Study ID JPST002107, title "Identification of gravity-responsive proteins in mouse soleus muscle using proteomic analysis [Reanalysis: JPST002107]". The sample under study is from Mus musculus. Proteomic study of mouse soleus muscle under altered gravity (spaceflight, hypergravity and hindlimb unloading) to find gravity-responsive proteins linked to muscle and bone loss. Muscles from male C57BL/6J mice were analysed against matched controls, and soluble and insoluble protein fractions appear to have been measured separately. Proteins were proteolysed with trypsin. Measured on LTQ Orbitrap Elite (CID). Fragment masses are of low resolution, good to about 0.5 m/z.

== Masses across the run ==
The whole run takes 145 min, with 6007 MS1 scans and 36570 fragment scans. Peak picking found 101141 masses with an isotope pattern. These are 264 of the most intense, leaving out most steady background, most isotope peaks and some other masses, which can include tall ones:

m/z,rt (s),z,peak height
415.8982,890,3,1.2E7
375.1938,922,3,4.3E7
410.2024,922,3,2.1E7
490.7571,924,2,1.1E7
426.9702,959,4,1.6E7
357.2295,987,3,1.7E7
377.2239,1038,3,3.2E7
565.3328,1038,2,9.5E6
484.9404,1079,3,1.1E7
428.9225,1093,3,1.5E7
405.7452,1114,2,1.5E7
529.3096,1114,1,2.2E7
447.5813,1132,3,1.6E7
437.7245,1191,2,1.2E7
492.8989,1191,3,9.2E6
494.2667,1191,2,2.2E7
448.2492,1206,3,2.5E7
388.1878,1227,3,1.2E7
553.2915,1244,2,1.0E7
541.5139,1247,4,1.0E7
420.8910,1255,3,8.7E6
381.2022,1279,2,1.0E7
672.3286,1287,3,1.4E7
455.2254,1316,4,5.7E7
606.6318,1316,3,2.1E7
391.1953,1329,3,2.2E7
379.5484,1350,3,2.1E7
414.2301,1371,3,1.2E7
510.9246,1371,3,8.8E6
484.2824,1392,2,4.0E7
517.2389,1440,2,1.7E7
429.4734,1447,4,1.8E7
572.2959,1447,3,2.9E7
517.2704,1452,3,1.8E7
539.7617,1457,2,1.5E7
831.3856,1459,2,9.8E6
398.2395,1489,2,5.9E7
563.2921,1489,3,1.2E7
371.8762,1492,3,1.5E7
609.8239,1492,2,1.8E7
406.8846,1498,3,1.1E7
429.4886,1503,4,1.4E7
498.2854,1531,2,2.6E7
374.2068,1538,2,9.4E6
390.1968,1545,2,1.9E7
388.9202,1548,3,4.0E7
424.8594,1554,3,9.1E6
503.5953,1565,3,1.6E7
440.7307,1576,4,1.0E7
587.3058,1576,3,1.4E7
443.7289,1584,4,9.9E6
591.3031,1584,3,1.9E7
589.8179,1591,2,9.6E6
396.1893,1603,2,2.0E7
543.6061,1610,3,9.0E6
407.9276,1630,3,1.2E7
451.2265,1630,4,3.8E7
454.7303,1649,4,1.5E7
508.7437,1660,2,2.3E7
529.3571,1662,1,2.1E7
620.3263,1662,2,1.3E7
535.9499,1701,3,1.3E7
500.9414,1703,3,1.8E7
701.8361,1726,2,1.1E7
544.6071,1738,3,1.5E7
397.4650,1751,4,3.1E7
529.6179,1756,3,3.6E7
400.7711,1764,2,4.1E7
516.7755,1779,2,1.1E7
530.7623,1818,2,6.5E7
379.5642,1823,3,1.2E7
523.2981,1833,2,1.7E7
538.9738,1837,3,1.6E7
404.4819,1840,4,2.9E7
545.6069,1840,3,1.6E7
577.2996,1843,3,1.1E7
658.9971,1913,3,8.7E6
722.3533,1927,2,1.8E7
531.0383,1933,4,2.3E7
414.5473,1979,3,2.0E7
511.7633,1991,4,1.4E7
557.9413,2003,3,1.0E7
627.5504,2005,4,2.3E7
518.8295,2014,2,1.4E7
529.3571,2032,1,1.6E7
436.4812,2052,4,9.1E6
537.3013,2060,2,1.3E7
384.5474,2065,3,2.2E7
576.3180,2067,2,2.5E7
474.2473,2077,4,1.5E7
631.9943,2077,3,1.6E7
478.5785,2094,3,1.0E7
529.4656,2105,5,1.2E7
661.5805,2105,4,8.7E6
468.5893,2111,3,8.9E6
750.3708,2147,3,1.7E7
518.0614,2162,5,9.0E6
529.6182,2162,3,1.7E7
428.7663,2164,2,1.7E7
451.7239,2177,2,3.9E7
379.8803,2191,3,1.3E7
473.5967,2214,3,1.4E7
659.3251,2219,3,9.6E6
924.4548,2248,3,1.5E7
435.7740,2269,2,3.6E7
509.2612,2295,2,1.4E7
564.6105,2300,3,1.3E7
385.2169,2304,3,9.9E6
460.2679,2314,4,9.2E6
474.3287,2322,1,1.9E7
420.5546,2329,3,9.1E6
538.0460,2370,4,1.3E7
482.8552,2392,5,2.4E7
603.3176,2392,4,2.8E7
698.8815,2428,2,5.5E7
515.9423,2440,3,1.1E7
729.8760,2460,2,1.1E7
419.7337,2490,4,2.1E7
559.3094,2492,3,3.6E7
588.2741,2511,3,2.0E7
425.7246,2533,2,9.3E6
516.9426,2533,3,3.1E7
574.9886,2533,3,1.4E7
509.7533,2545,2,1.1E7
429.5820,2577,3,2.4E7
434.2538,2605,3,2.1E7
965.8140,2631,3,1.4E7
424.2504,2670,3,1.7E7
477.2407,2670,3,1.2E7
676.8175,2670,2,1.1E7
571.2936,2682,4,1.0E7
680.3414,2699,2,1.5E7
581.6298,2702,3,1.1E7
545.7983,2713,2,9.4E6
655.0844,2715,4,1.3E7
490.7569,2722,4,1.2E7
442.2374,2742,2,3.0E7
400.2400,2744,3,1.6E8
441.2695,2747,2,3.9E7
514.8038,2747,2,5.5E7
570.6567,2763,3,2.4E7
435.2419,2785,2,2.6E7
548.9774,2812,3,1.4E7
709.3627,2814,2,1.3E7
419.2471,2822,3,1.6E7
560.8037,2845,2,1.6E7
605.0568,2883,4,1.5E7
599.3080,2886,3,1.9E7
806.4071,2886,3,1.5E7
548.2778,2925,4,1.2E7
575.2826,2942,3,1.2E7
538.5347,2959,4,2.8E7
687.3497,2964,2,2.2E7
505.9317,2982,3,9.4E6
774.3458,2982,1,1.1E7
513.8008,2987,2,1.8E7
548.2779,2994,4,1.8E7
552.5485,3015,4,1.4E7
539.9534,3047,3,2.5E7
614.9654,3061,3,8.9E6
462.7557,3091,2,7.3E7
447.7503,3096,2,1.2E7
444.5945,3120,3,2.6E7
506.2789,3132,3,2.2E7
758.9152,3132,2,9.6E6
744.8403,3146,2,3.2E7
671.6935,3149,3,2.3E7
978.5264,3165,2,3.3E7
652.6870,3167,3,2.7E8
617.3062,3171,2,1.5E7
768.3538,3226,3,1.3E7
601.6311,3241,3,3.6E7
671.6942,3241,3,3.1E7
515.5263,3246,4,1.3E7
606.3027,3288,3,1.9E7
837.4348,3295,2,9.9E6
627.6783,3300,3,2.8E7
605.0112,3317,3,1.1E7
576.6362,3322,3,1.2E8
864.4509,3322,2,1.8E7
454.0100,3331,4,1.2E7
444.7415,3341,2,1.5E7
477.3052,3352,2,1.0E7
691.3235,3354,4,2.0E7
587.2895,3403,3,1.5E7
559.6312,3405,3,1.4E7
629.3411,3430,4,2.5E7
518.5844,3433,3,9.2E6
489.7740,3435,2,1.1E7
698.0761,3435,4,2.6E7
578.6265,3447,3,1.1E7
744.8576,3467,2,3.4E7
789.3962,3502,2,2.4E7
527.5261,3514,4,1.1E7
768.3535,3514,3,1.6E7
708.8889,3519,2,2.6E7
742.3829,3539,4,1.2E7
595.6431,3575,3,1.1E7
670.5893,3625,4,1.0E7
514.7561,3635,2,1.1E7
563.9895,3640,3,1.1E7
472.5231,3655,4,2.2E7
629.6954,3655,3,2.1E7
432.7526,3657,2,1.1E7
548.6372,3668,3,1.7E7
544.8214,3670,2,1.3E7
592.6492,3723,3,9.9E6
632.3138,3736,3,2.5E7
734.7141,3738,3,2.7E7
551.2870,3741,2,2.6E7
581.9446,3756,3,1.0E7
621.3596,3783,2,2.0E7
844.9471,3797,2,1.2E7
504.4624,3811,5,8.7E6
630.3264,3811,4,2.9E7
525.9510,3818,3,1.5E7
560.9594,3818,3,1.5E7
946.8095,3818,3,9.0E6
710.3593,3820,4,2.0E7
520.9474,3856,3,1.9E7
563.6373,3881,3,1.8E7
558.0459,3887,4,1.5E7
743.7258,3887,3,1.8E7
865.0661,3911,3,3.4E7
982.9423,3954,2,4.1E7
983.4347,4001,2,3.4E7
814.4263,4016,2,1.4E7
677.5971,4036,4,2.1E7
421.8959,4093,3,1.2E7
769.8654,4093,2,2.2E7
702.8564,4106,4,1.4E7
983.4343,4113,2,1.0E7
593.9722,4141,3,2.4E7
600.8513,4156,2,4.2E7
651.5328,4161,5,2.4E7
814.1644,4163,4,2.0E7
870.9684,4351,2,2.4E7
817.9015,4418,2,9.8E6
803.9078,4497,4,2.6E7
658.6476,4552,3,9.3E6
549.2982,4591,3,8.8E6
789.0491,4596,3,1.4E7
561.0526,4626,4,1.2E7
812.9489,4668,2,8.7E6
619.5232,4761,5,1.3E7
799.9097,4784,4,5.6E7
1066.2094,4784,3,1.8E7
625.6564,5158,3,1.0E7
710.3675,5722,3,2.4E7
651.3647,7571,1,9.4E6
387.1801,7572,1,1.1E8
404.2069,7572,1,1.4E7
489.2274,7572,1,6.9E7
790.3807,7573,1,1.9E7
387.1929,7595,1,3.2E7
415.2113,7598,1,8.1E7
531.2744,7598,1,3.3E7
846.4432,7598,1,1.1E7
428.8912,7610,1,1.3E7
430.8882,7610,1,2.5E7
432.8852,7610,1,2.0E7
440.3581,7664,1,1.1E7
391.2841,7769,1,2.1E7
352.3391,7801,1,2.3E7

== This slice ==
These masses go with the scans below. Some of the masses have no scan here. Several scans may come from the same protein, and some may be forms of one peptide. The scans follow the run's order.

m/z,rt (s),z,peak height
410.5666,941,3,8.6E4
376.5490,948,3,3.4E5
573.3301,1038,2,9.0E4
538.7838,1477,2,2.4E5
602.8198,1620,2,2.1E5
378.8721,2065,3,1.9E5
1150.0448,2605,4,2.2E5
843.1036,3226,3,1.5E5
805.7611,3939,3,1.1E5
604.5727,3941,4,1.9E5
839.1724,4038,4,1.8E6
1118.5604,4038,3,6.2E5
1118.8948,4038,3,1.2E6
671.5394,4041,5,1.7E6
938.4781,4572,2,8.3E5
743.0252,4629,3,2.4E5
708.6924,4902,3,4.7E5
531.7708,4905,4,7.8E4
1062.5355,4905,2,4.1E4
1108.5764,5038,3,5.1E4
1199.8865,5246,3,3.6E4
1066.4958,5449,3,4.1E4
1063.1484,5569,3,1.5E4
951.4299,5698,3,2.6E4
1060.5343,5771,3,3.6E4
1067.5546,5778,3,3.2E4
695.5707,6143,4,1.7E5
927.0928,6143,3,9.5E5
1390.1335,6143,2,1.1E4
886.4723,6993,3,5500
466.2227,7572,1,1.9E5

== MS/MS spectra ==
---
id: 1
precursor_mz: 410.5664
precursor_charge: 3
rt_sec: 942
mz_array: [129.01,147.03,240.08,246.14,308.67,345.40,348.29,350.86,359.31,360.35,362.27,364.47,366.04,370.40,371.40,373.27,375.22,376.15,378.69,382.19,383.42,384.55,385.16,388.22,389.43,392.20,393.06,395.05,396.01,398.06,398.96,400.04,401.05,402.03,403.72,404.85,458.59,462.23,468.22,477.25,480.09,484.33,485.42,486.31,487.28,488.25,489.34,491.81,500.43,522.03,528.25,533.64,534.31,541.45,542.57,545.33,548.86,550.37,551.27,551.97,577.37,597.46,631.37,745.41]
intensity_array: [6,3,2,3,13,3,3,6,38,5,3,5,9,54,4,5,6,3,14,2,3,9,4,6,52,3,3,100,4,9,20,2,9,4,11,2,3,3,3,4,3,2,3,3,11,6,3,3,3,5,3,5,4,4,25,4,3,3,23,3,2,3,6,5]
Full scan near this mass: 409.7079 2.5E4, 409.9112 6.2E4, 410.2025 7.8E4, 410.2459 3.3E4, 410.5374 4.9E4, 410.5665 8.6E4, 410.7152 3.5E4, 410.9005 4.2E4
Proposed sequence: KQVEEAERLK, high
Protein: Plectin (Plec, Q9QXS1)
What each peak is: y1 147.03 | y4 545.33 | y5++ 308.67 | y6 745.41 | y8++ 487.28 | y9++ 551.27 | b7-H2O++ 398.96 | b9++ or y9-H2O++ 542.57

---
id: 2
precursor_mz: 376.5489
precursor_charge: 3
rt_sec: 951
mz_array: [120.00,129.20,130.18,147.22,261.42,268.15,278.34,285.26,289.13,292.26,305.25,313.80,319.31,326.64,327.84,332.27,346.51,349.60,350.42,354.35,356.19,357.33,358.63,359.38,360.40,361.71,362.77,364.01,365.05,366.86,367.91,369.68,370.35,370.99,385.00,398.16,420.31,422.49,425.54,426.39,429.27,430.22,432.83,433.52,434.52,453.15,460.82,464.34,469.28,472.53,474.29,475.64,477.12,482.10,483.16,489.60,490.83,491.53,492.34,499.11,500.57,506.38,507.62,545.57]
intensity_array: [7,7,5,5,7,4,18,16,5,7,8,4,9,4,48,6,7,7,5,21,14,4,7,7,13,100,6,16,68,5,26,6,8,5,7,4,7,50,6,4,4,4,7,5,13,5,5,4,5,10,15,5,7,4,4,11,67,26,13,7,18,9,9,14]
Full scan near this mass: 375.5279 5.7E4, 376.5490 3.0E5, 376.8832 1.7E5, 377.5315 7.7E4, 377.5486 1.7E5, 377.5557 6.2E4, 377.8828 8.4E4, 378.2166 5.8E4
Proposed sequence: FHK(+57.02)IANVNK, medium
Protein: Alpha-actinin-2 (Actn2, Q9JI91) (or a close relative), if the peptide is right
What each peak is: y1 147.22 | y2 261.42 | y3 360.40 | y4 474.29 | y5 545.57 | y7++ 422.49 | y8++ 490.83 | b2 285.26 | b7++ 434.52 | b5++ or y8+++ 327.84

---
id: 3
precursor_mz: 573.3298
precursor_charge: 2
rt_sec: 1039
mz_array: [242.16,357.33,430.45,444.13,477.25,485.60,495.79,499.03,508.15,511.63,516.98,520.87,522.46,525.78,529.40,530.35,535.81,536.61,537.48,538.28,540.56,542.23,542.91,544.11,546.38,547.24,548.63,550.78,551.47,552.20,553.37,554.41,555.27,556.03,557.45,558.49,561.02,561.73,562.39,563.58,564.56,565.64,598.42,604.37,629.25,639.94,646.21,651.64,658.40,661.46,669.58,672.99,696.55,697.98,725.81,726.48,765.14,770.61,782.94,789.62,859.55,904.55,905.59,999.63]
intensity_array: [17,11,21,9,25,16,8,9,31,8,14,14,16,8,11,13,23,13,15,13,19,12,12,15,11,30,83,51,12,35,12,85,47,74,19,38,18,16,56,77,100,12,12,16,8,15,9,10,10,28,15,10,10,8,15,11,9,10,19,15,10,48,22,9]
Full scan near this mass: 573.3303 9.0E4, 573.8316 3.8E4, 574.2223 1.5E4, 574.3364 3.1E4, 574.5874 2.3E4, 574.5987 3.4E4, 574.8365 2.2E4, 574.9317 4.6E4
Proposed sequence: LQDKLATTQK, high
Protein: Mitoregulin (Mtln, Q8BT35)
What each peak is: y4 477.25 | y6 661.46 | y7 789.62 | y8 904.55 | y9++ 516.98 | b2 242.16 | b3 357.33 | b5 598.42 | b6 669.58 | b7 770.61 | b9 999.63 | y5-H2O 530.35 | precursor-H2O++ 564.56 | y8 iso1 905.59

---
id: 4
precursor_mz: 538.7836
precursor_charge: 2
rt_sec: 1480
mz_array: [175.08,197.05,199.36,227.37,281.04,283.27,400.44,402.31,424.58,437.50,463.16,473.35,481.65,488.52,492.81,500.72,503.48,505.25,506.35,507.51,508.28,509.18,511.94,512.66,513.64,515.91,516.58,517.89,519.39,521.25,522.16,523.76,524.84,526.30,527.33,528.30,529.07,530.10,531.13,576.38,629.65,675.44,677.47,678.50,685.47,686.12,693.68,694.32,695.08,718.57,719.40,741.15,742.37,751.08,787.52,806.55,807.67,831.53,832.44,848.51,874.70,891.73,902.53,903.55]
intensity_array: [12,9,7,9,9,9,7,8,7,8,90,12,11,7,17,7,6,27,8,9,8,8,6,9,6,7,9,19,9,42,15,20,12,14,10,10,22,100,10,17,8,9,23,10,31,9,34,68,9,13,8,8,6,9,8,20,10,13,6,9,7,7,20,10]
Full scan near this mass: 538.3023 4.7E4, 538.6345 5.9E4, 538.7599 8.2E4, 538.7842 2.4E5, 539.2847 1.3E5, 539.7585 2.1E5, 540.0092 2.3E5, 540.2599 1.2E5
Proposed sequence: (+57.02)-GREFGNLAR, low; GRE(+57.02)FGNLAR, very low
Protein: Cytochrome b-c1 complex subunit 8 (Uqcrq, Q9CQ69), if the peptide is right
What each peak is (top candidate): y1 175.08 | y4 473.35 | y6 677.47 | y7 806.55 | b3 400.44 | b7 831.53 | b8 902.53 | a4 519.39 | a5 576.38 | precursor-H2O++ 530.10 | y6 iso1 678.50 | y7 iso1 807.67 | b7 iso1 832.44 | b8 iso1 903.55

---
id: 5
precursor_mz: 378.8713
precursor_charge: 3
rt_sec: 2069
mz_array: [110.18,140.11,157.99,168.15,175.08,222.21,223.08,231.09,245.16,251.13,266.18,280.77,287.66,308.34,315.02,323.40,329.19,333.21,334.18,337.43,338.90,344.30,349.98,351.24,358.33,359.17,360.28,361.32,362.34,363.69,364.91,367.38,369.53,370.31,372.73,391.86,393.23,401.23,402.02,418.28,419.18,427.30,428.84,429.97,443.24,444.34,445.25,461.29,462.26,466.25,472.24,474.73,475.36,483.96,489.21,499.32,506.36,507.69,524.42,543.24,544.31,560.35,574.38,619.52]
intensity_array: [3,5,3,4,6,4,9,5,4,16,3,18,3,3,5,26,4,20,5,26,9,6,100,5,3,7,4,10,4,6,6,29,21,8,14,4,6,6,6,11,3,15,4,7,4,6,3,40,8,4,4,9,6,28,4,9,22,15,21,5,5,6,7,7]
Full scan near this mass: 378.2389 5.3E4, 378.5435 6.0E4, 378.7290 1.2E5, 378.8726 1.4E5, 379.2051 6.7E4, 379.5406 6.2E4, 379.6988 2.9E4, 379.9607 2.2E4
Proposed sequence: MVTEGRKGTR, low; FKGGSPLNTGR at M+1, very low
Protein: Zinc finger (CCCH type), RNA binding motif and serine/arginine rich 2 (Zrsr2, Q8BG24), if the peptide is right
What each peak is (top candidate): y1 175.08 | y3 333.21 | y4 or b4 461.29

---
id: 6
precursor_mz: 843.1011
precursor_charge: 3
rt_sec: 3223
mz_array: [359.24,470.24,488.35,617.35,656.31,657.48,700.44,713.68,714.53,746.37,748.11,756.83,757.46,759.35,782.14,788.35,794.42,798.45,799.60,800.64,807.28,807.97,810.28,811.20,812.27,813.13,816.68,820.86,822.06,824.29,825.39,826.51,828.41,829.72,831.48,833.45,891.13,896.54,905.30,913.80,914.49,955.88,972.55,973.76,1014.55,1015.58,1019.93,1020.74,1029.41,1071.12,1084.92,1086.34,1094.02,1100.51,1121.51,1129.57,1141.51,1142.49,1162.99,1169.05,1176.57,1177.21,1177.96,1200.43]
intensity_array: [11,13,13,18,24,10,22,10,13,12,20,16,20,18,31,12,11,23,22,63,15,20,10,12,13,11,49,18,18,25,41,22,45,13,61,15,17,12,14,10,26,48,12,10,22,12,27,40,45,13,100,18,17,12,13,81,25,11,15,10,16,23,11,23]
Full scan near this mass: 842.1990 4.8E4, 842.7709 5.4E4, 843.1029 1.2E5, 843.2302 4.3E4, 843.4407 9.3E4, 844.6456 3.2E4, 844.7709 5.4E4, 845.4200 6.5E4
Proposed sequence: LRAETEQGEQQ(+0.98)RQLLEEELAR, low; LRAETEQGEQ(+0.98)QRQLLEEELAR, very low; LRAETEQGEQQRQ(+0.98)LLEEELAR, very low
Protein: Plectin (Plec, Q9QXS1)
What each peak is (top candidate): y3 359.24 | y4 488.35 | y5 617.35 | y6 746.37 | y8 972.55 | y9 1100.51 | y12++ 757.46 | y13++ 822.06 | y15++ 914.49 | y17++ 1029.41 | y18++ 1094.02 | y19++ 1129.57 | b4 470.24 | b6 700.44 | b7 828.41 | b9 1014.55 | b12++ 714.53 | b16++ 955.88 | b17++ 1020.74 | b18++ 1084.92 | b20++ 1177.21 | b9 iso1 1015.58

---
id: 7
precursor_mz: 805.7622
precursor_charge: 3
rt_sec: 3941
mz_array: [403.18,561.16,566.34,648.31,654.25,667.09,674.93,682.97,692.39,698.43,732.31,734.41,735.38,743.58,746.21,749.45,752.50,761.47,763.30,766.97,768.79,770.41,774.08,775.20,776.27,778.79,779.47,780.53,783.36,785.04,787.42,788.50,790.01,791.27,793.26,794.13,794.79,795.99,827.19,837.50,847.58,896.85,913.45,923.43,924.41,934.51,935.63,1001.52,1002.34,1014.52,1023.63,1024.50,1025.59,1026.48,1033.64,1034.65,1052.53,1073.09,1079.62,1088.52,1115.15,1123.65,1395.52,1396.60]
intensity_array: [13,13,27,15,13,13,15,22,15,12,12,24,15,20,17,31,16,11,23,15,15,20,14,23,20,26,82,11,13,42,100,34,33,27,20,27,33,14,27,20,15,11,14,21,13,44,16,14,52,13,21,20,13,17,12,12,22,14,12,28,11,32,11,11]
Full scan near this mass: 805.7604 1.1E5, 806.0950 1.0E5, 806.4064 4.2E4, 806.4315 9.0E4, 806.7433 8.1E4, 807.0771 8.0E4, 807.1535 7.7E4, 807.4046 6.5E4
Proposed sequence: AVTGYRDPYSGQSVSLFQALKK, fairly high
Protein: Plectin (Plec, Q9QXS1)
What each peak is: y6 734.41 | y7 847.58 | y8 934.51 | y9 1033.64 | y14++ 778.79 | y15++ 827.19 | y20+++ 749.45 | b7 763.30 | b9 1023.63 | b15++ 785.04 | b19++ 1014.52 | b7-NH3 746.21 | b13-H2O++ 682.97 | b6 or b12++ 648.31 | y6 iso1 735.38 | y8 iso1 935.63

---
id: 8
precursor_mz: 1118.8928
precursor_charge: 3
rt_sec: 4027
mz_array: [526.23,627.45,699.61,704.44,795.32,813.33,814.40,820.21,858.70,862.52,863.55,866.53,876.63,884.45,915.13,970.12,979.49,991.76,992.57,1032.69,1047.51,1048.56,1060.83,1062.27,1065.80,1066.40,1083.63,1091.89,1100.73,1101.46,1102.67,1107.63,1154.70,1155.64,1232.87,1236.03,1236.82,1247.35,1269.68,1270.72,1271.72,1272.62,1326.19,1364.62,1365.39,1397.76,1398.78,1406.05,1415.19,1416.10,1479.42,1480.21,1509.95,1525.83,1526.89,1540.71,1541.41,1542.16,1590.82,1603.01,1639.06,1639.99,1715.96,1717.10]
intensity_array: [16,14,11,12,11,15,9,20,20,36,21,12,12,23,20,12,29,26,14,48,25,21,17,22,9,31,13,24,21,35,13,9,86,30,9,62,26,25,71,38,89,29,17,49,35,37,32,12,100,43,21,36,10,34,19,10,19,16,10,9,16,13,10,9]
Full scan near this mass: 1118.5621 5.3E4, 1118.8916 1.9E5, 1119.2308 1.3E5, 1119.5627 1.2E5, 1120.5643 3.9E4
Proposed sequence: ASTHETWAYGKEQILLQ(+0.98)KDYESASLTEVR, very low; ASTHETWAYGKEQ(+0.98)ILLQKDYESASLTEVR, very low
Protein: Alpha-actinin-2 (Actn2, Q9JI91), if the peptide is right
What each peak is (top candidate): y6 704.44 | y8 862.52 | y11 1269.68 | y12 1397.76 | y12++ 699.61 | y18++ 1062.27 | y21++ 1236.03 | y22++ 1271.72 | y23++ 1364.62 | y24++ 1415.19 | y25++ 1480.21 | y26+++ 1032.69 | y27+++ 1066.40 | b5 526.23 | b6 627.45 | b7 813.33 | b8 884.45 | b9 1047.51 | b15 1715.96 | b15++ 858.70 | b16++ 915.13 | b17++ 979.49 | b19++ 1101.46 | b21++ 1247.35 | b23++ 1326.19 | b27++ 1541.41 | b28++ 1590.82 | b7-H2O 795.32 | b8-H2O 866.53 | y10 or y20++ 1154.70 | b7 iso1 814.40 | y8 iso1 863.55 | b9 iso1 1048.56 | y11 iso1 1270.72 | y12 iso1 1398.78 | b15 iso1 1717.10

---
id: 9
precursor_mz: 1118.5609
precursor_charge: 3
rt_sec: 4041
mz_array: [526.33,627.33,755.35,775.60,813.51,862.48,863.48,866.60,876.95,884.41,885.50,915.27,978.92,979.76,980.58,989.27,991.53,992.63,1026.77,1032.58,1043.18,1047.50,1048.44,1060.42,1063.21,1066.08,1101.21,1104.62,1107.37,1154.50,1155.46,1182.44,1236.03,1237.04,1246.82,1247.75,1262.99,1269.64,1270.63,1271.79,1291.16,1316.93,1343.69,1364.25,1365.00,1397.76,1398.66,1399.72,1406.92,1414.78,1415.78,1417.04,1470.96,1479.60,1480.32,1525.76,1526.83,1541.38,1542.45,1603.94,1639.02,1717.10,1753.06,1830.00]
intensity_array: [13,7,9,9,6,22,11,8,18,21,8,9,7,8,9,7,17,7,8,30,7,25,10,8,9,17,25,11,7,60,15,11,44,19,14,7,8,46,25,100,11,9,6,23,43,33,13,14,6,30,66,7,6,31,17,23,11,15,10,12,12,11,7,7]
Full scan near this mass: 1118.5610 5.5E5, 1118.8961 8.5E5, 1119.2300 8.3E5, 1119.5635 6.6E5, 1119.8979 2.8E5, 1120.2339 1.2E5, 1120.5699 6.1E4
Proposed sequence: ASTHETWAYGKEQILLQKDYESASLTEVR, high
Protein: Alpha-actinin-2 (Actn2, Q9JI91)
What each peak is: y8 862.48 | y9 991.53 | y10 1154.50 | y11 1269.64 | y12 1397.76 | y13 1525.76 | y15++ 876.95 | y21++ 1236.03 | y23++ 1364.25 | y24++ 1414.78 | y25++ 1479.60 | y26+++ 1032.58 | y27+++ 1066.08 | b5 526.33 | b6 627.33 | b7 813.51 | b8 884.41 | b9 1047.50 | b10 1104.62 | b16++ 915.27 | b17++ 978.92 | b18++ 1043.18 | b20++ 1182.44 | b21++ 1246.82 | b12-H2O 1343.69 | y8 iso1 863.48 | b8 iso1 885.50 | y9 iso1 992.63 | b9 iso1 1048.44 | y10 iso1 1155.46 | y11 iso1 1270.63 | y12 iso1 1398.66 | y13 iso1 1526.83

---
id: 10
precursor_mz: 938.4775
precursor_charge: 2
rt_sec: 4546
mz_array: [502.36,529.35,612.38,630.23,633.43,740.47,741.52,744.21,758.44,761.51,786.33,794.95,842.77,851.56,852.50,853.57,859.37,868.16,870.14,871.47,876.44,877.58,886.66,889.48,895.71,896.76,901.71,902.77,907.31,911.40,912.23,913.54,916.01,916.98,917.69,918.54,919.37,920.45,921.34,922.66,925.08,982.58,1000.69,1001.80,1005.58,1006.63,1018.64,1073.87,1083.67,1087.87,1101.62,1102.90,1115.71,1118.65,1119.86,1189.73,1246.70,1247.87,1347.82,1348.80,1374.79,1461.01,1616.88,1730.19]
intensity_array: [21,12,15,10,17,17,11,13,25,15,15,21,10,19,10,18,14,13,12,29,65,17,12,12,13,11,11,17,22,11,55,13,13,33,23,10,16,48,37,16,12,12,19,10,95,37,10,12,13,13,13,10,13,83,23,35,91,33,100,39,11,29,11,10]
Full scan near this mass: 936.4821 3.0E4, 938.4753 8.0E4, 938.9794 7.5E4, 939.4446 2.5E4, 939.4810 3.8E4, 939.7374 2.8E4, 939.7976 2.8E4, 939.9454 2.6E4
Proposed sequence: SSIQITGALEDQMNQLK, high
Protein: Alpha-actinin-2 (Actn2, Q9JI91)
What each peak is: y4 502.36 | y5 633.43 | y6 761.51 | y7 876.44 | y8 1005.58 | y9 1118.65 | y10 1189.73 | y11 1246.70 | y12 1347.82 | y13 1461.01 | y14++ 794.95 | y15++ 851.56 | b5 529.35 | b6 630.23 | b8 758.44 | b9 871.47 | b10 1000.69 | b11 1115.71 | b13 1374.79 | b15 1616.88 | y9-NH3 1101.62 | b6-H2O 612.38 | b8-H2O 740.47 | b9-H2O 853.57 | b10-H2O 982.58 | y7 iso1 877.58 | b10 iso1 1001.80 | y8 iso1 1006.63 | y11 iso1 1247.87 | y12 iso1 1348.80

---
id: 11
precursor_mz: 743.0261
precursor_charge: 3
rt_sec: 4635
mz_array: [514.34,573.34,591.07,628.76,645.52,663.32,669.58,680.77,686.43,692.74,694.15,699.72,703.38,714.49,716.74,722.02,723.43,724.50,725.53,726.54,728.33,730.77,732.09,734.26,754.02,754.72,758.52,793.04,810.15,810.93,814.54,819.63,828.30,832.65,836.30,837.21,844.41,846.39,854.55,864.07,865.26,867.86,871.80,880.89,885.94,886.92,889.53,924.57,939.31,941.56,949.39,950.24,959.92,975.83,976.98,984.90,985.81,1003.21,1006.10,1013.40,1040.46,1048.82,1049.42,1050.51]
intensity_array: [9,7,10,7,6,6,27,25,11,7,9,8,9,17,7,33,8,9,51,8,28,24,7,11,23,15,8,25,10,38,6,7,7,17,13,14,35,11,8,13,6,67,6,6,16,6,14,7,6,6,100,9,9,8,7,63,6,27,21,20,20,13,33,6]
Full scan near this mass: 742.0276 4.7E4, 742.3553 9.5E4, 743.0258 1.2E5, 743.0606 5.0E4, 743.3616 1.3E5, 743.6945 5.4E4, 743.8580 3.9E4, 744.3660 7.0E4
Proposed sequence: unknown

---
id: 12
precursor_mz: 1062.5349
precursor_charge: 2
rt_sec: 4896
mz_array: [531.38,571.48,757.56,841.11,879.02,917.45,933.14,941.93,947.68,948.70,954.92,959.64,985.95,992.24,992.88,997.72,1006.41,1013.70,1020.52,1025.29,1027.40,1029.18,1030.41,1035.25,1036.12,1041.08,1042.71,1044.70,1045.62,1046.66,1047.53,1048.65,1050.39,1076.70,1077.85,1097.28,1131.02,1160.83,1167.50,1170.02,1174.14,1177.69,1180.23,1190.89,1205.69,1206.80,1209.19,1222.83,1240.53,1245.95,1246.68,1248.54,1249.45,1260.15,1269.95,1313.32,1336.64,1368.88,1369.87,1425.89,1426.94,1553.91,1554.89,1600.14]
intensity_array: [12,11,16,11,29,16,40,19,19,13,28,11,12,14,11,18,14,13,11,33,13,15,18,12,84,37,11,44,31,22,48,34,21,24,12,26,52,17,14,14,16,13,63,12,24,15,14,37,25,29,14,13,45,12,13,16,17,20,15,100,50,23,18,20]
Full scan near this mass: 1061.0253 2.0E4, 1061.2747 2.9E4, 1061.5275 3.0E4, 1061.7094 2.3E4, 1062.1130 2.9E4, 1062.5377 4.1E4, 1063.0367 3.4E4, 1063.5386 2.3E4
Proposed sequence: LEQAEKGYEEW(+3.99)LLNEIR, fairly high
Protein: Alpha-actinin-2 (Actn2, Q9JI91) (or a close relative)
What each peak is: y4 531.38 | y6 757.56 | y7 947.68 | y8 1076.70 | y9 1205.69 | y10 1368.88 | y11 1425.89 | y12 1553.91 | b5 571.48 | b10 1177.69 | y7 iso1 948.70 | y8 iso1 1077.85 | y9 iso1 1206.80 | y10 iso1 1369.87 | y11 iso1 1426.94 | y12 iso1 1554.89

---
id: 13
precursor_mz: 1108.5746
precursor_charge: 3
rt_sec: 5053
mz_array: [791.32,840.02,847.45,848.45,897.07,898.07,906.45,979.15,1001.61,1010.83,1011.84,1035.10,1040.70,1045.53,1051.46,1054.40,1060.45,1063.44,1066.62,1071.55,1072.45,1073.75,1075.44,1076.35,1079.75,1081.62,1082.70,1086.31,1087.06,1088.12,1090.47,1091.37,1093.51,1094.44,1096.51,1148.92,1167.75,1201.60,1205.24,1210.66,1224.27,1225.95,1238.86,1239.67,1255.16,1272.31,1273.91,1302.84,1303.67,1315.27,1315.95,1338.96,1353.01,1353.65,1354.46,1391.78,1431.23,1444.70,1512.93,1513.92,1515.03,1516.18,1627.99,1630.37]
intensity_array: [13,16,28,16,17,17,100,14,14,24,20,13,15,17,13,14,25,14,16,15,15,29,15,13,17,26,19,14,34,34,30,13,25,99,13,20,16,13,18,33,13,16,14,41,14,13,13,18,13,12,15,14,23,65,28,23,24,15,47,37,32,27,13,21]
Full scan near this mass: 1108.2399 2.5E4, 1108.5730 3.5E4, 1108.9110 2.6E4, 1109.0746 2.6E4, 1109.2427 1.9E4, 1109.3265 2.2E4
Proposed sequence: HRPDLIDYSKLNKDDPIGNIN(+0.98)LAMEIAEK, very low; HRPDLIDYSKLNKDDPIGNINLAMEIAEK at M+1, very low
Protein: Alpha-actinin-2 (Actn2, Q9JI91), if the peptide is right
What each peak is (top candidate): y24++ 1353.65 | b7 847.45 | b11 1338.96 | b15++ 906.45 | b21++ 1210.66 | b23++ 1302.84 | y9-H2O 1001.61 | y7 or b13++ 791.32

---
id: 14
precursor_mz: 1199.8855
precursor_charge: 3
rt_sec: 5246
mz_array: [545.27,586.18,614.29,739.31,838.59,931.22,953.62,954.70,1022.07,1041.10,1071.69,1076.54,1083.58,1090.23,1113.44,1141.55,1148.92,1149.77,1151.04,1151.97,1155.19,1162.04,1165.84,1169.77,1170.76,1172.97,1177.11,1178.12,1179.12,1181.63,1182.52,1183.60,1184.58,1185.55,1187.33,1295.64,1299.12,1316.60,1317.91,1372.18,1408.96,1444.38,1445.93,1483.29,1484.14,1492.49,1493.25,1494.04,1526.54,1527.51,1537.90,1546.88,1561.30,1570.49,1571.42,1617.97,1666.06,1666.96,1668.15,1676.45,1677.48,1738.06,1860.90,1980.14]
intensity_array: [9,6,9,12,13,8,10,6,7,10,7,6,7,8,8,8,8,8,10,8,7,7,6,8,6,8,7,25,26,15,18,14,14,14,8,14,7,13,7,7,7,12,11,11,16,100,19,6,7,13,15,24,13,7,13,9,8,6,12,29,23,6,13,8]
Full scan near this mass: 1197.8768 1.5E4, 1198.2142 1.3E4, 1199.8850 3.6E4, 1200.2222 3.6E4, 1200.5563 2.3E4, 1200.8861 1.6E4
Proposed sequence: FLSEHPGGEEVLLEQAGADATESFEDVGHSPDAR at M+1, low; FLSEHPGGEEVLLEQ(+0.98)AGADATESFEDVGHSPDAR, very low
Protein: Cytochrome b5 type B (Cyb5b, Q9CQX2)
What each peak is (top candidate): y5 545.27 | y7 739.31 | y8 838.59 | y9 953.62 | y12 1316.60 | y13 1445.93 | y14 1546.88 | y15 1617.97 | y18 1860.90 | y18++ 931.22 | y29++ 1492.49 | y30+++ 1041.10 | b5 614.29 | b10 1083.58 | b11 1182.52 | b12 1295.64 | b13 1408.96 | b14 1537.90 | b15 1666.06 | b19 1980.14 | b21++ 1076.54 | b23++ 1184.58 | b30++ 1570.49 | b32++ 1676.45 | y29-H2O++ 1483.29 | b11 iso1 1183.60 | b15 iso1 1666.96

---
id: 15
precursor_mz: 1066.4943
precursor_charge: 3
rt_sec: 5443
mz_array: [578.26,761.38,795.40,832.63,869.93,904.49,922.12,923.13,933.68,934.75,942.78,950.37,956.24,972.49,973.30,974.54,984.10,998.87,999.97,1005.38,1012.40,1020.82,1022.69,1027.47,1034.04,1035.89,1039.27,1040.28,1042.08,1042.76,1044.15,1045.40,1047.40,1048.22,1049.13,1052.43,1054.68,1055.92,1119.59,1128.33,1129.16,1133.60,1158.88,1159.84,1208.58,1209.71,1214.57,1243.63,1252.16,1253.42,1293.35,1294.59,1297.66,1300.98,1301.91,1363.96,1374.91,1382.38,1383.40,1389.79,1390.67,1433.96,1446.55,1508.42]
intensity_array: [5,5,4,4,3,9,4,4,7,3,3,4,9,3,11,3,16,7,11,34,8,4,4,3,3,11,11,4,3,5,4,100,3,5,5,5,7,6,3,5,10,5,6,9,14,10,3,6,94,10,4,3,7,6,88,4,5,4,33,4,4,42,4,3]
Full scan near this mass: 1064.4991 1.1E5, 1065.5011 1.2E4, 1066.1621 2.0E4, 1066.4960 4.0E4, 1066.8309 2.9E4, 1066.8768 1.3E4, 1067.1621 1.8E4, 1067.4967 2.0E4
Proposed sequence: AIM(+15.99)TYVSC(+57.02)FYHAFAGAEQAETAANRIC(+57.02)K at M+1, very low
Protein: Alpha-actinin-2 (Actn2, Q9JI91) (or a close relative), if the peptide is right
What each peak is: y6 761.38 | y7 832.63 | y8 933.68 | y10 1133.60 | y12 1390.67 | y18++ 973.30 | y19++ 1054.68 | y25+++ 956.24 | y11-H2O 1243.63 | b5-H2O 578.26 | y19-H2O++ or y9-NH3 1045.40 | y8 iso1 934.75

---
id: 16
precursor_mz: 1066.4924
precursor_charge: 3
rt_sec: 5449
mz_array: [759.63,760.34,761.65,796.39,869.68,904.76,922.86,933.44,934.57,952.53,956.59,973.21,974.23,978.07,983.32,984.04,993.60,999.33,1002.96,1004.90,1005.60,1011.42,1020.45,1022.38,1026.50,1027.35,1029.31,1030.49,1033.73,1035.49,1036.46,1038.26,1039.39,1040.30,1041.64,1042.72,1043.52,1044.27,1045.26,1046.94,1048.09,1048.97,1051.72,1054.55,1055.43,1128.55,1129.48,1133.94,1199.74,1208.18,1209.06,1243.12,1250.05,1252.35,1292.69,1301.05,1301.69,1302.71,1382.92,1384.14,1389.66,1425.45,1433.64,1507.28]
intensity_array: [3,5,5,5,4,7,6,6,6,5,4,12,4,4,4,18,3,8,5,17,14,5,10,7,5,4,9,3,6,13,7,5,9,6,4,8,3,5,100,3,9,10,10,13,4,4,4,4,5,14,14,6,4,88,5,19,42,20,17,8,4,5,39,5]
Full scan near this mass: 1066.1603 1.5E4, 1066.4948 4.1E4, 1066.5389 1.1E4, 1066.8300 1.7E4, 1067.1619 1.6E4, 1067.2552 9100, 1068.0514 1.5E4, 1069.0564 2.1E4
Proposed sequence: AIM(+15.99)TYVSC(+57.02)FYHAFAGAEQ(+0.98)AETAANRIC(+57.02)K, low; AIM(+15.99)TYVSC(+57.02)FYHAFAGAEQAETAANRIC(+57.02)K at M+1, very low; AIM(+15.99)TYVSC(+57.02)FYHAFAGAEQAETAAN(+0.98)RIC(+57.02)K, very low
Protein: Alpha-actinin-2 (Actn2, Q9JI91) (or a close relative), if the peptide is right
What each peak is (top candidate): y8 933.44 | y14++ 760.34 | y20++ 1128.55 | y23++ 1301.69 | y24++ 1382.92 | y25++ 1433.64 | y26++ 1507.28 | y22++ or b10 1252.35

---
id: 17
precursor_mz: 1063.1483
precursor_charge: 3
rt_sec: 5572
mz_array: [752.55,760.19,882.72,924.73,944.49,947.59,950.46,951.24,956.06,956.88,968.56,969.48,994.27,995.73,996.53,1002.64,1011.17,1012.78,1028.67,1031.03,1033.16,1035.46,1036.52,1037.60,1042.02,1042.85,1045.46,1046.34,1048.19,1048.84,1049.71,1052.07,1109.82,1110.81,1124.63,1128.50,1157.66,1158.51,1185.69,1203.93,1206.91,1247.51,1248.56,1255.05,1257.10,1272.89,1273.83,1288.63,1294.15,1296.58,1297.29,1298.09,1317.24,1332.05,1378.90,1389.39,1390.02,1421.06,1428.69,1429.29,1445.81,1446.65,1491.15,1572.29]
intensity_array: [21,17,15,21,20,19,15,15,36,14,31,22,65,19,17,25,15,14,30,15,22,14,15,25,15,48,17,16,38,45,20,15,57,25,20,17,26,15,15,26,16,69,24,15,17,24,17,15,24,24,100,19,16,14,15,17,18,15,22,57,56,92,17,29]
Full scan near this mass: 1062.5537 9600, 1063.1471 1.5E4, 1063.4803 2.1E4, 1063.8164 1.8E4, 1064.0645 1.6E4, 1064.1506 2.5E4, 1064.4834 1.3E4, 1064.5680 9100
Proposed sequence: AIM(+15.99)TYVSC(+57.02)FYHAFAGAEQAETAANRIC(+47.98)K, very low
Protein: Alpha-actinin-2 (Actn2, Q9JI91) (or a close relative), if the peptide is right
What each peak is: y6 752.55 | y10 1124.63 | y21++ 1203.93 | y22++ 1247.51 | y23++ 1296.58 | y25++ 1428.69 | b26++ 1445.81 | y9-H2O 1035.46 | y18++ or b17++ 968.56 | b25++ or b11 1389.39

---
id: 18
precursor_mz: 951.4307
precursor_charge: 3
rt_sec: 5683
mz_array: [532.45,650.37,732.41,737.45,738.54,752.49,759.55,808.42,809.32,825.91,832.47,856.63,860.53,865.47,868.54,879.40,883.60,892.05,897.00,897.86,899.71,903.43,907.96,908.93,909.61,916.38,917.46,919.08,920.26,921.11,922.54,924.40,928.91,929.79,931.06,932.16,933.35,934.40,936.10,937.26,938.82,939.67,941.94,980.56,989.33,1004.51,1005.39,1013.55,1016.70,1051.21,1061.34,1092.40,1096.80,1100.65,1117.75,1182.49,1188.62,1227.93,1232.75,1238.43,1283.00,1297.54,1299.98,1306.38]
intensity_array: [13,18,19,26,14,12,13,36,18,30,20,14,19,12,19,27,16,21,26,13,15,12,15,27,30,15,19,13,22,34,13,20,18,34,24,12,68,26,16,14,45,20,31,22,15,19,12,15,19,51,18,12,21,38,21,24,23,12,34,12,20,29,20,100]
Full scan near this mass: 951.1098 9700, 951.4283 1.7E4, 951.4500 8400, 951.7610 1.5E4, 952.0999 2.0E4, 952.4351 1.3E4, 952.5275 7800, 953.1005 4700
Proposed sequence: (+57.02)-AIM(+15.99)TYVSC(+57.02)FYHAFAGAEQAETAANR, low
Protein: Alpha-actinin-2 (Actn2, Q9JI91) (or a close relative), if the peptide is right
What each peak is: y5 532.45 | y7 732.41 | y8 860.53 | y9 989.33 | y12 1188.62 | y19++ 1051.21 | y20++ 1100.65 | y22++ 1232.75 | y23++ 1306.38 | b6 752.49 | b12++ 759.55 | b14++ 868.54 | b15++ 897.00 | b19++ 1096.80

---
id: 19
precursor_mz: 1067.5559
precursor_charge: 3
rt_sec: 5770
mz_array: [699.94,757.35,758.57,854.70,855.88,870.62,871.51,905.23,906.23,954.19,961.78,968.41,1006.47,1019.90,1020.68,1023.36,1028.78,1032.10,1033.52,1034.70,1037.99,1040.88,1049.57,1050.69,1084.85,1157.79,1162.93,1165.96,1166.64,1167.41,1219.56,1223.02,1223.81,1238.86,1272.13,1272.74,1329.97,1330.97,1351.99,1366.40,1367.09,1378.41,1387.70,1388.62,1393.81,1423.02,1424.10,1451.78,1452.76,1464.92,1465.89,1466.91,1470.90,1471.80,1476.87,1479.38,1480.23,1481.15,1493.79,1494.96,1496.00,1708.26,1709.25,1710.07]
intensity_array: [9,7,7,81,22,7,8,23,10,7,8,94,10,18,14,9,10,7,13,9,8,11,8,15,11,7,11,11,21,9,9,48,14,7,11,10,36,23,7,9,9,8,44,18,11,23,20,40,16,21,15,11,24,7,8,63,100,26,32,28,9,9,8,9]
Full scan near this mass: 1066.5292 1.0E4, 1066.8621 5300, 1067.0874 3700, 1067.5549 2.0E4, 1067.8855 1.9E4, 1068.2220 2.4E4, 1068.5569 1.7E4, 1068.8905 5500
Proposed sequence: WLKDDVLYETETPPDLEKGVC(+57.02)ELLIPK, high
Protein: Myomesin 2 (Myom2, Q14BI5)
What each peak is: y9 1028.78 | y12++ 699.94 | y15++ 854.70 | y16++ 905.23 | y18++ 1019.90 | y19++ 1084.85 | y20++ 1165.96 | y21++ 1223.02 | y22++ 1272.13 | y23++ 1329.97 | b6 757.35 | b7 870.62 | b8 1033.52 | b12 1493.79 | b17++ 1023.36 | b23++ 1366.40 | b24++ 1423.02 | b25++ 1479.38 | y24-H2O++ 1378.41 | b8 iso1 1034.70 | b12 iso1 1494.96

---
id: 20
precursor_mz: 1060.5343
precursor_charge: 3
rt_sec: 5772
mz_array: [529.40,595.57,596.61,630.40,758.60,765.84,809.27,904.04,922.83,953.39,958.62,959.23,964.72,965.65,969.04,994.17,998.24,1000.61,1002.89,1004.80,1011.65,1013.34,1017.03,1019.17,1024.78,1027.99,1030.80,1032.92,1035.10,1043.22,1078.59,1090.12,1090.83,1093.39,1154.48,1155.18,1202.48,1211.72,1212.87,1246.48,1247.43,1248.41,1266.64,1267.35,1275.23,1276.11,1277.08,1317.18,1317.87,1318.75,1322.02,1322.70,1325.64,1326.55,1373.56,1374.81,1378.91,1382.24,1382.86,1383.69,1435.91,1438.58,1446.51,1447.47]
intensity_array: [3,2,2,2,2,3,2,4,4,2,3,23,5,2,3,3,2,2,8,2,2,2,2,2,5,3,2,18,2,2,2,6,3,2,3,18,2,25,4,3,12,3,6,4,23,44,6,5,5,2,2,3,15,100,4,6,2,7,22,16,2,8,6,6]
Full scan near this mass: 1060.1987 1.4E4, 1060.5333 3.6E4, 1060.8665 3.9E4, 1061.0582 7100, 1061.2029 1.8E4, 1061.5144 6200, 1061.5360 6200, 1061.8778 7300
Proposed sequence: SSIQITGALEDQMNQLKQYEHNIINYK at M+1, low; SSIQITGALEDQMNQLKQ(+0.98)YEHNIINYK, very low; SSIQITGALEDQMNQLKQYEHN(+0.98)IINYK, very low
Protein: Alpha-actinin-2 (Actn2, Q9JI91), if the peptide is right
What each peak is (top candidate): y16++ 1032.92 | y17++ 1090.12 | y18++ 1154.48 | y21++ 1275.23 | y22++ 1325.64 | y23++ 1382.24 | y24++ 1446.51 | b5 529.40 | b6 630.40 | b8 758.60 | b10 1000.61 | b13 1374.81

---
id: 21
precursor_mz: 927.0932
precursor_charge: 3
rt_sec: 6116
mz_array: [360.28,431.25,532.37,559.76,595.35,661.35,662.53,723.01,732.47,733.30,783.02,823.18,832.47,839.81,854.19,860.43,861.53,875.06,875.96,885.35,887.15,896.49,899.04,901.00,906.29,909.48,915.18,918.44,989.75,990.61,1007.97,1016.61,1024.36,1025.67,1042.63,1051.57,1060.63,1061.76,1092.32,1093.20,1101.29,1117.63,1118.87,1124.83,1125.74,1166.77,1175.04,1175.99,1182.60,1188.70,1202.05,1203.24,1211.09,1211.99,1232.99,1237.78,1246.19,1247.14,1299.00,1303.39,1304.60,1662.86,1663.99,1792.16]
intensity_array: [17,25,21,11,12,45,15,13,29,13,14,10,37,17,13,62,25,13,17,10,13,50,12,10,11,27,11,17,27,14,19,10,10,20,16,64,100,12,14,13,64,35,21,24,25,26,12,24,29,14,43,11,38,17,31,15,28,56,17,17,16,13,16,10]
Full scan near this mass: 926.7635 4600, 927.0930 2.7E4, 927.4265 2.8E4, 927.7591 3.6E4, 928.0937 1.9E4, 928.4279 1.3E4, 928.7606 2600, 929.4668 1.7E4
Proposed sequence: AIMTYVSC(+57.02)FYHAFAGAEQAETAANR, high
Protein: Alpha-actinin-2 (Actn2, Q9JI91) (or a close relative)
What each peak is: y3 360.28 | y4 431.25 | y5 532.37 | y6 661.35 | y7 732.47 | y9 989.75 | y10 1060.63 | y11 1117.63 | y12 1188.70 | y16++ 854.19 | y22++ 1232.99 | b12++ 723.01 | b14 1662.86 | b18++ 1024.36 | b20++ 1124.83 | b21++ 1175.04 | b23++ 1246.19 | b24++ 1303.39 | b14-H2O++ 823.18 | b16-H2O++ 887.15 | y8 or b15++ 860.43 | y6 iso1 662.53 | y7 iso1 733.30 | y9 iso1 990.61 | y10 iso1 1061.76 | b14 iso1 1663.99

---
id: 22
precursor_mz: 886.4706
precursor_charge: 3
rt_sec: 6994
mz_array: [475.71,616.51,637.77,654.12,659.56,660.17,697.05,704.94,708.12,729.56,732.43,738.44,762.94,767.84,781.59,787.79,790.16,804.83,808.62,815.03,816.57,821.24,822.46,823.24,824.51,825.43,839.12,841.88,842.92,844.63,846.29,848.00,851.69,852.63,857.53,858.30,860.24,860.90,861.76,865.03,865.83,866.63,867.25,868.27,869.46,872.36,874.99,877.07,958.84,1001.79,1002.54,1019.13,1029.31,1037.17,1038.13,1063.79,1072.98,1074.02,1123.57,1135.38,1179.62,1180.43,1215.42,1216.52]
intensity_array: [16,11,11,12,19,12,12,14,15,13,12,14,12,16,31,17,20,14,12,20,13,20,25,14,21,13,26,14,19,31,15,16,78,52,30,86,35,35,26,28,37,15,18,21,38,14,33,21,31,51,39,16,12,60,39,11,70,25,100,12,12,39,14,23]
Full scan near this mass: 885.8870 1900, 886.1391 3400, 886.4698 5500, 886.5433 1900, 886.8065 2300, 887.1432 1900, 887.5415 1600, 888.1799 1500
Proposed sequence: INALTAASEAAC(+57.02)LIVSVDETIKNPR at M+1, low
Protein: T-complex protein 1 subunit eta (Cct7, P80313), if the peptide is right
What each peak is: y7 857.53 | y14++ 822.46 | y15++ 858.30 | y18++ 1001.79 | y19++ 1037.17 | y20++ 1072.98 | y21++ 1123.57 | y22++ 1179.62 | y23++ 1215.42

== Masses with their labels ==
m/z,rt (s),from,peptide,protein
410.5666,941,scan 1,KQVEEAERLK,Plec
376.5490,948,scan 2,FHK(+57.02)IANVNK (uncertain),"Actn2 (or a close relative), if the peptide is right"
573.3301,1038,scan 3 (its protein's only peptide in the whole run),LQDKLATTQK,Mtln (rests on one peptide)
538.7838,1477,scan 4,(+57.02)-GREFGNLAR (uncertain),"Uqcrq, if the peptide is right"
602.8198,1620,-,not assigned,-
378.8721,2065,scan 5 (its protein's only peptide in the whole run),MVTEGRKGTR (uncertain),"Zrsr2, if the peptide is right (rests on one peptide)"
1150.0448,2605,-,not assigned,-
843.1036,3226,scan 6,LRAETEQGEQQ(+0.98)RQLLEEELAR (site uncertain),Plec
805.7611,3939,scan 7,AVTGYRDPYSGQSVSLFQALKK,Plec
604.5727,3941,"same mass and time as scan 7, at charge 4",AVTGYRDPYSGQSVSLFQALKK,Plec
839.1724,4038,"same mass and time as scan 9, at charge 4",ASTHETWAYGKEQILLQKDYESASLTEVR,Actn2
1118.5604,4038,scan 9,ASTHETWAYGKEQILLQKDYESASLTEVR,Actn2
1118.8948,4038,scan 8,ASTHETWAYGKEQILLQ(+0.98)KDYESASLTEVR (only a guess),"Actn2, if the peptide is right"
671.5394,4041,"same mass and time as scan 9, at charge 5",ASTHETWAYGKEQILLQKDYESASLTEVR,Actn2
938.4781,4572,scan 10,SSIQITGALEDQMNQLK,Actn2
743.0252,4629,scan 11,not assigned,-
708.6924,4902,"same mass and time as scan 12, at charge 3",LEQAEKGYEEW(+3.99)LLNEIR,Actn2 (or a close relative)
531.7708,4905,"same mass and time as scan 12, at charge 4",LEQAEKGYEEW(+3.99)LLNEIR,Actn2 (or a close relative)
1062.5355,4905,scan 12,LEQAEKGYEEW(+3.99)LLNEIR,Actn2 (or a close relative)
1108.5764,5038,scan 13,HRPDLIDYSKLNKDDPIGNIN(+0.98)LAMEIAEK (only a guess),"Actn2, if the peptide is right"
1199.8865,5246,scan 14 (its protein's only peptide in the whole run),FLSEHPGGEEVLLEQAGADATESFEDVGHSPDAR at M+1 (uncertain),Cyb5b (rests on one peptide)
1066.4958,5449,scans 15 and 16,AIM(+15.99)TYVSC(+57.02)FYHAFAGAEQ(+0.98)AETAANRIC(+57.02)K (only a guess),"Actn2 (or a close relative), if the peptide is right"
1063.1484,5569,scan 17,AIM(+15.99)TYVSC(+57.02)FYHAFAGAEQAETAANRIC(+47.98)K (only a guess),"Actn2 (or a close relative), if the peptide is right"
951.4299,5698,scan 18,(+57.02)-AIM(+15.99)TYVSC(+57.02)FYHAFAGAEQAETAANR (only a guess),"Actn2 (or a close relative), if the peptide is right"
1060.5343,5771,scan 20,SSIQITGALEDQMNQLKQYEHNIINYK at M+1 (uncertain),"Actn2, if the peptide is right"
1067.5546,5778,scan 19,WLKDDVLYETETPPDLEKGVC(+57.02)ELLIPK,Myom2
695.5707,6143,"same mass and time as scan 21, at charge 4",AIMTYVSC(+57.02)FYHAFAGAEQAETAANR,Actn2 (or a close relative)
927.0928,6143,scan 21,AIMTYVSC(+57.02)FYHAFAGAEQAETAANR,Actn2 (or a close relative)
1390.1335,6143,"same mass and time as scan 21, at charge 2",AIMTYVSC(+57.02)FYHAFAGAEQAETAANR,Actn2 (or a close relative)
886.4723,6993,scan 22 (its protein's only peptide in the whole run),INALTAASEAAC(+57.02)LIVSVDETIKNPR at M+1 (only a guess),"Cct7, if the peptide is right (rests on one peptide)"
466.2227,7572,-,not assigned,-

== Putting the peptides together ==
- Scans 1, 6 and 7: 3 peptides of Plectin (Plec, Q9QXS1). These scans cover residues 1863-1883, 2254-2263 and 3245-3266 of its 4691 residues.
- Scans 9, 10, 12 and 21: 4 peptides of Alpha-actinin-2 (Actn2, Q9JI91). These scans cover residues 244-268, 378-394, 410-438 and 663-679 of its 894 residues. 2 of the peptides could also come from a close relative. Scans 2, 8, 13, 15, 16, 17, 18 and 20 may belong here too.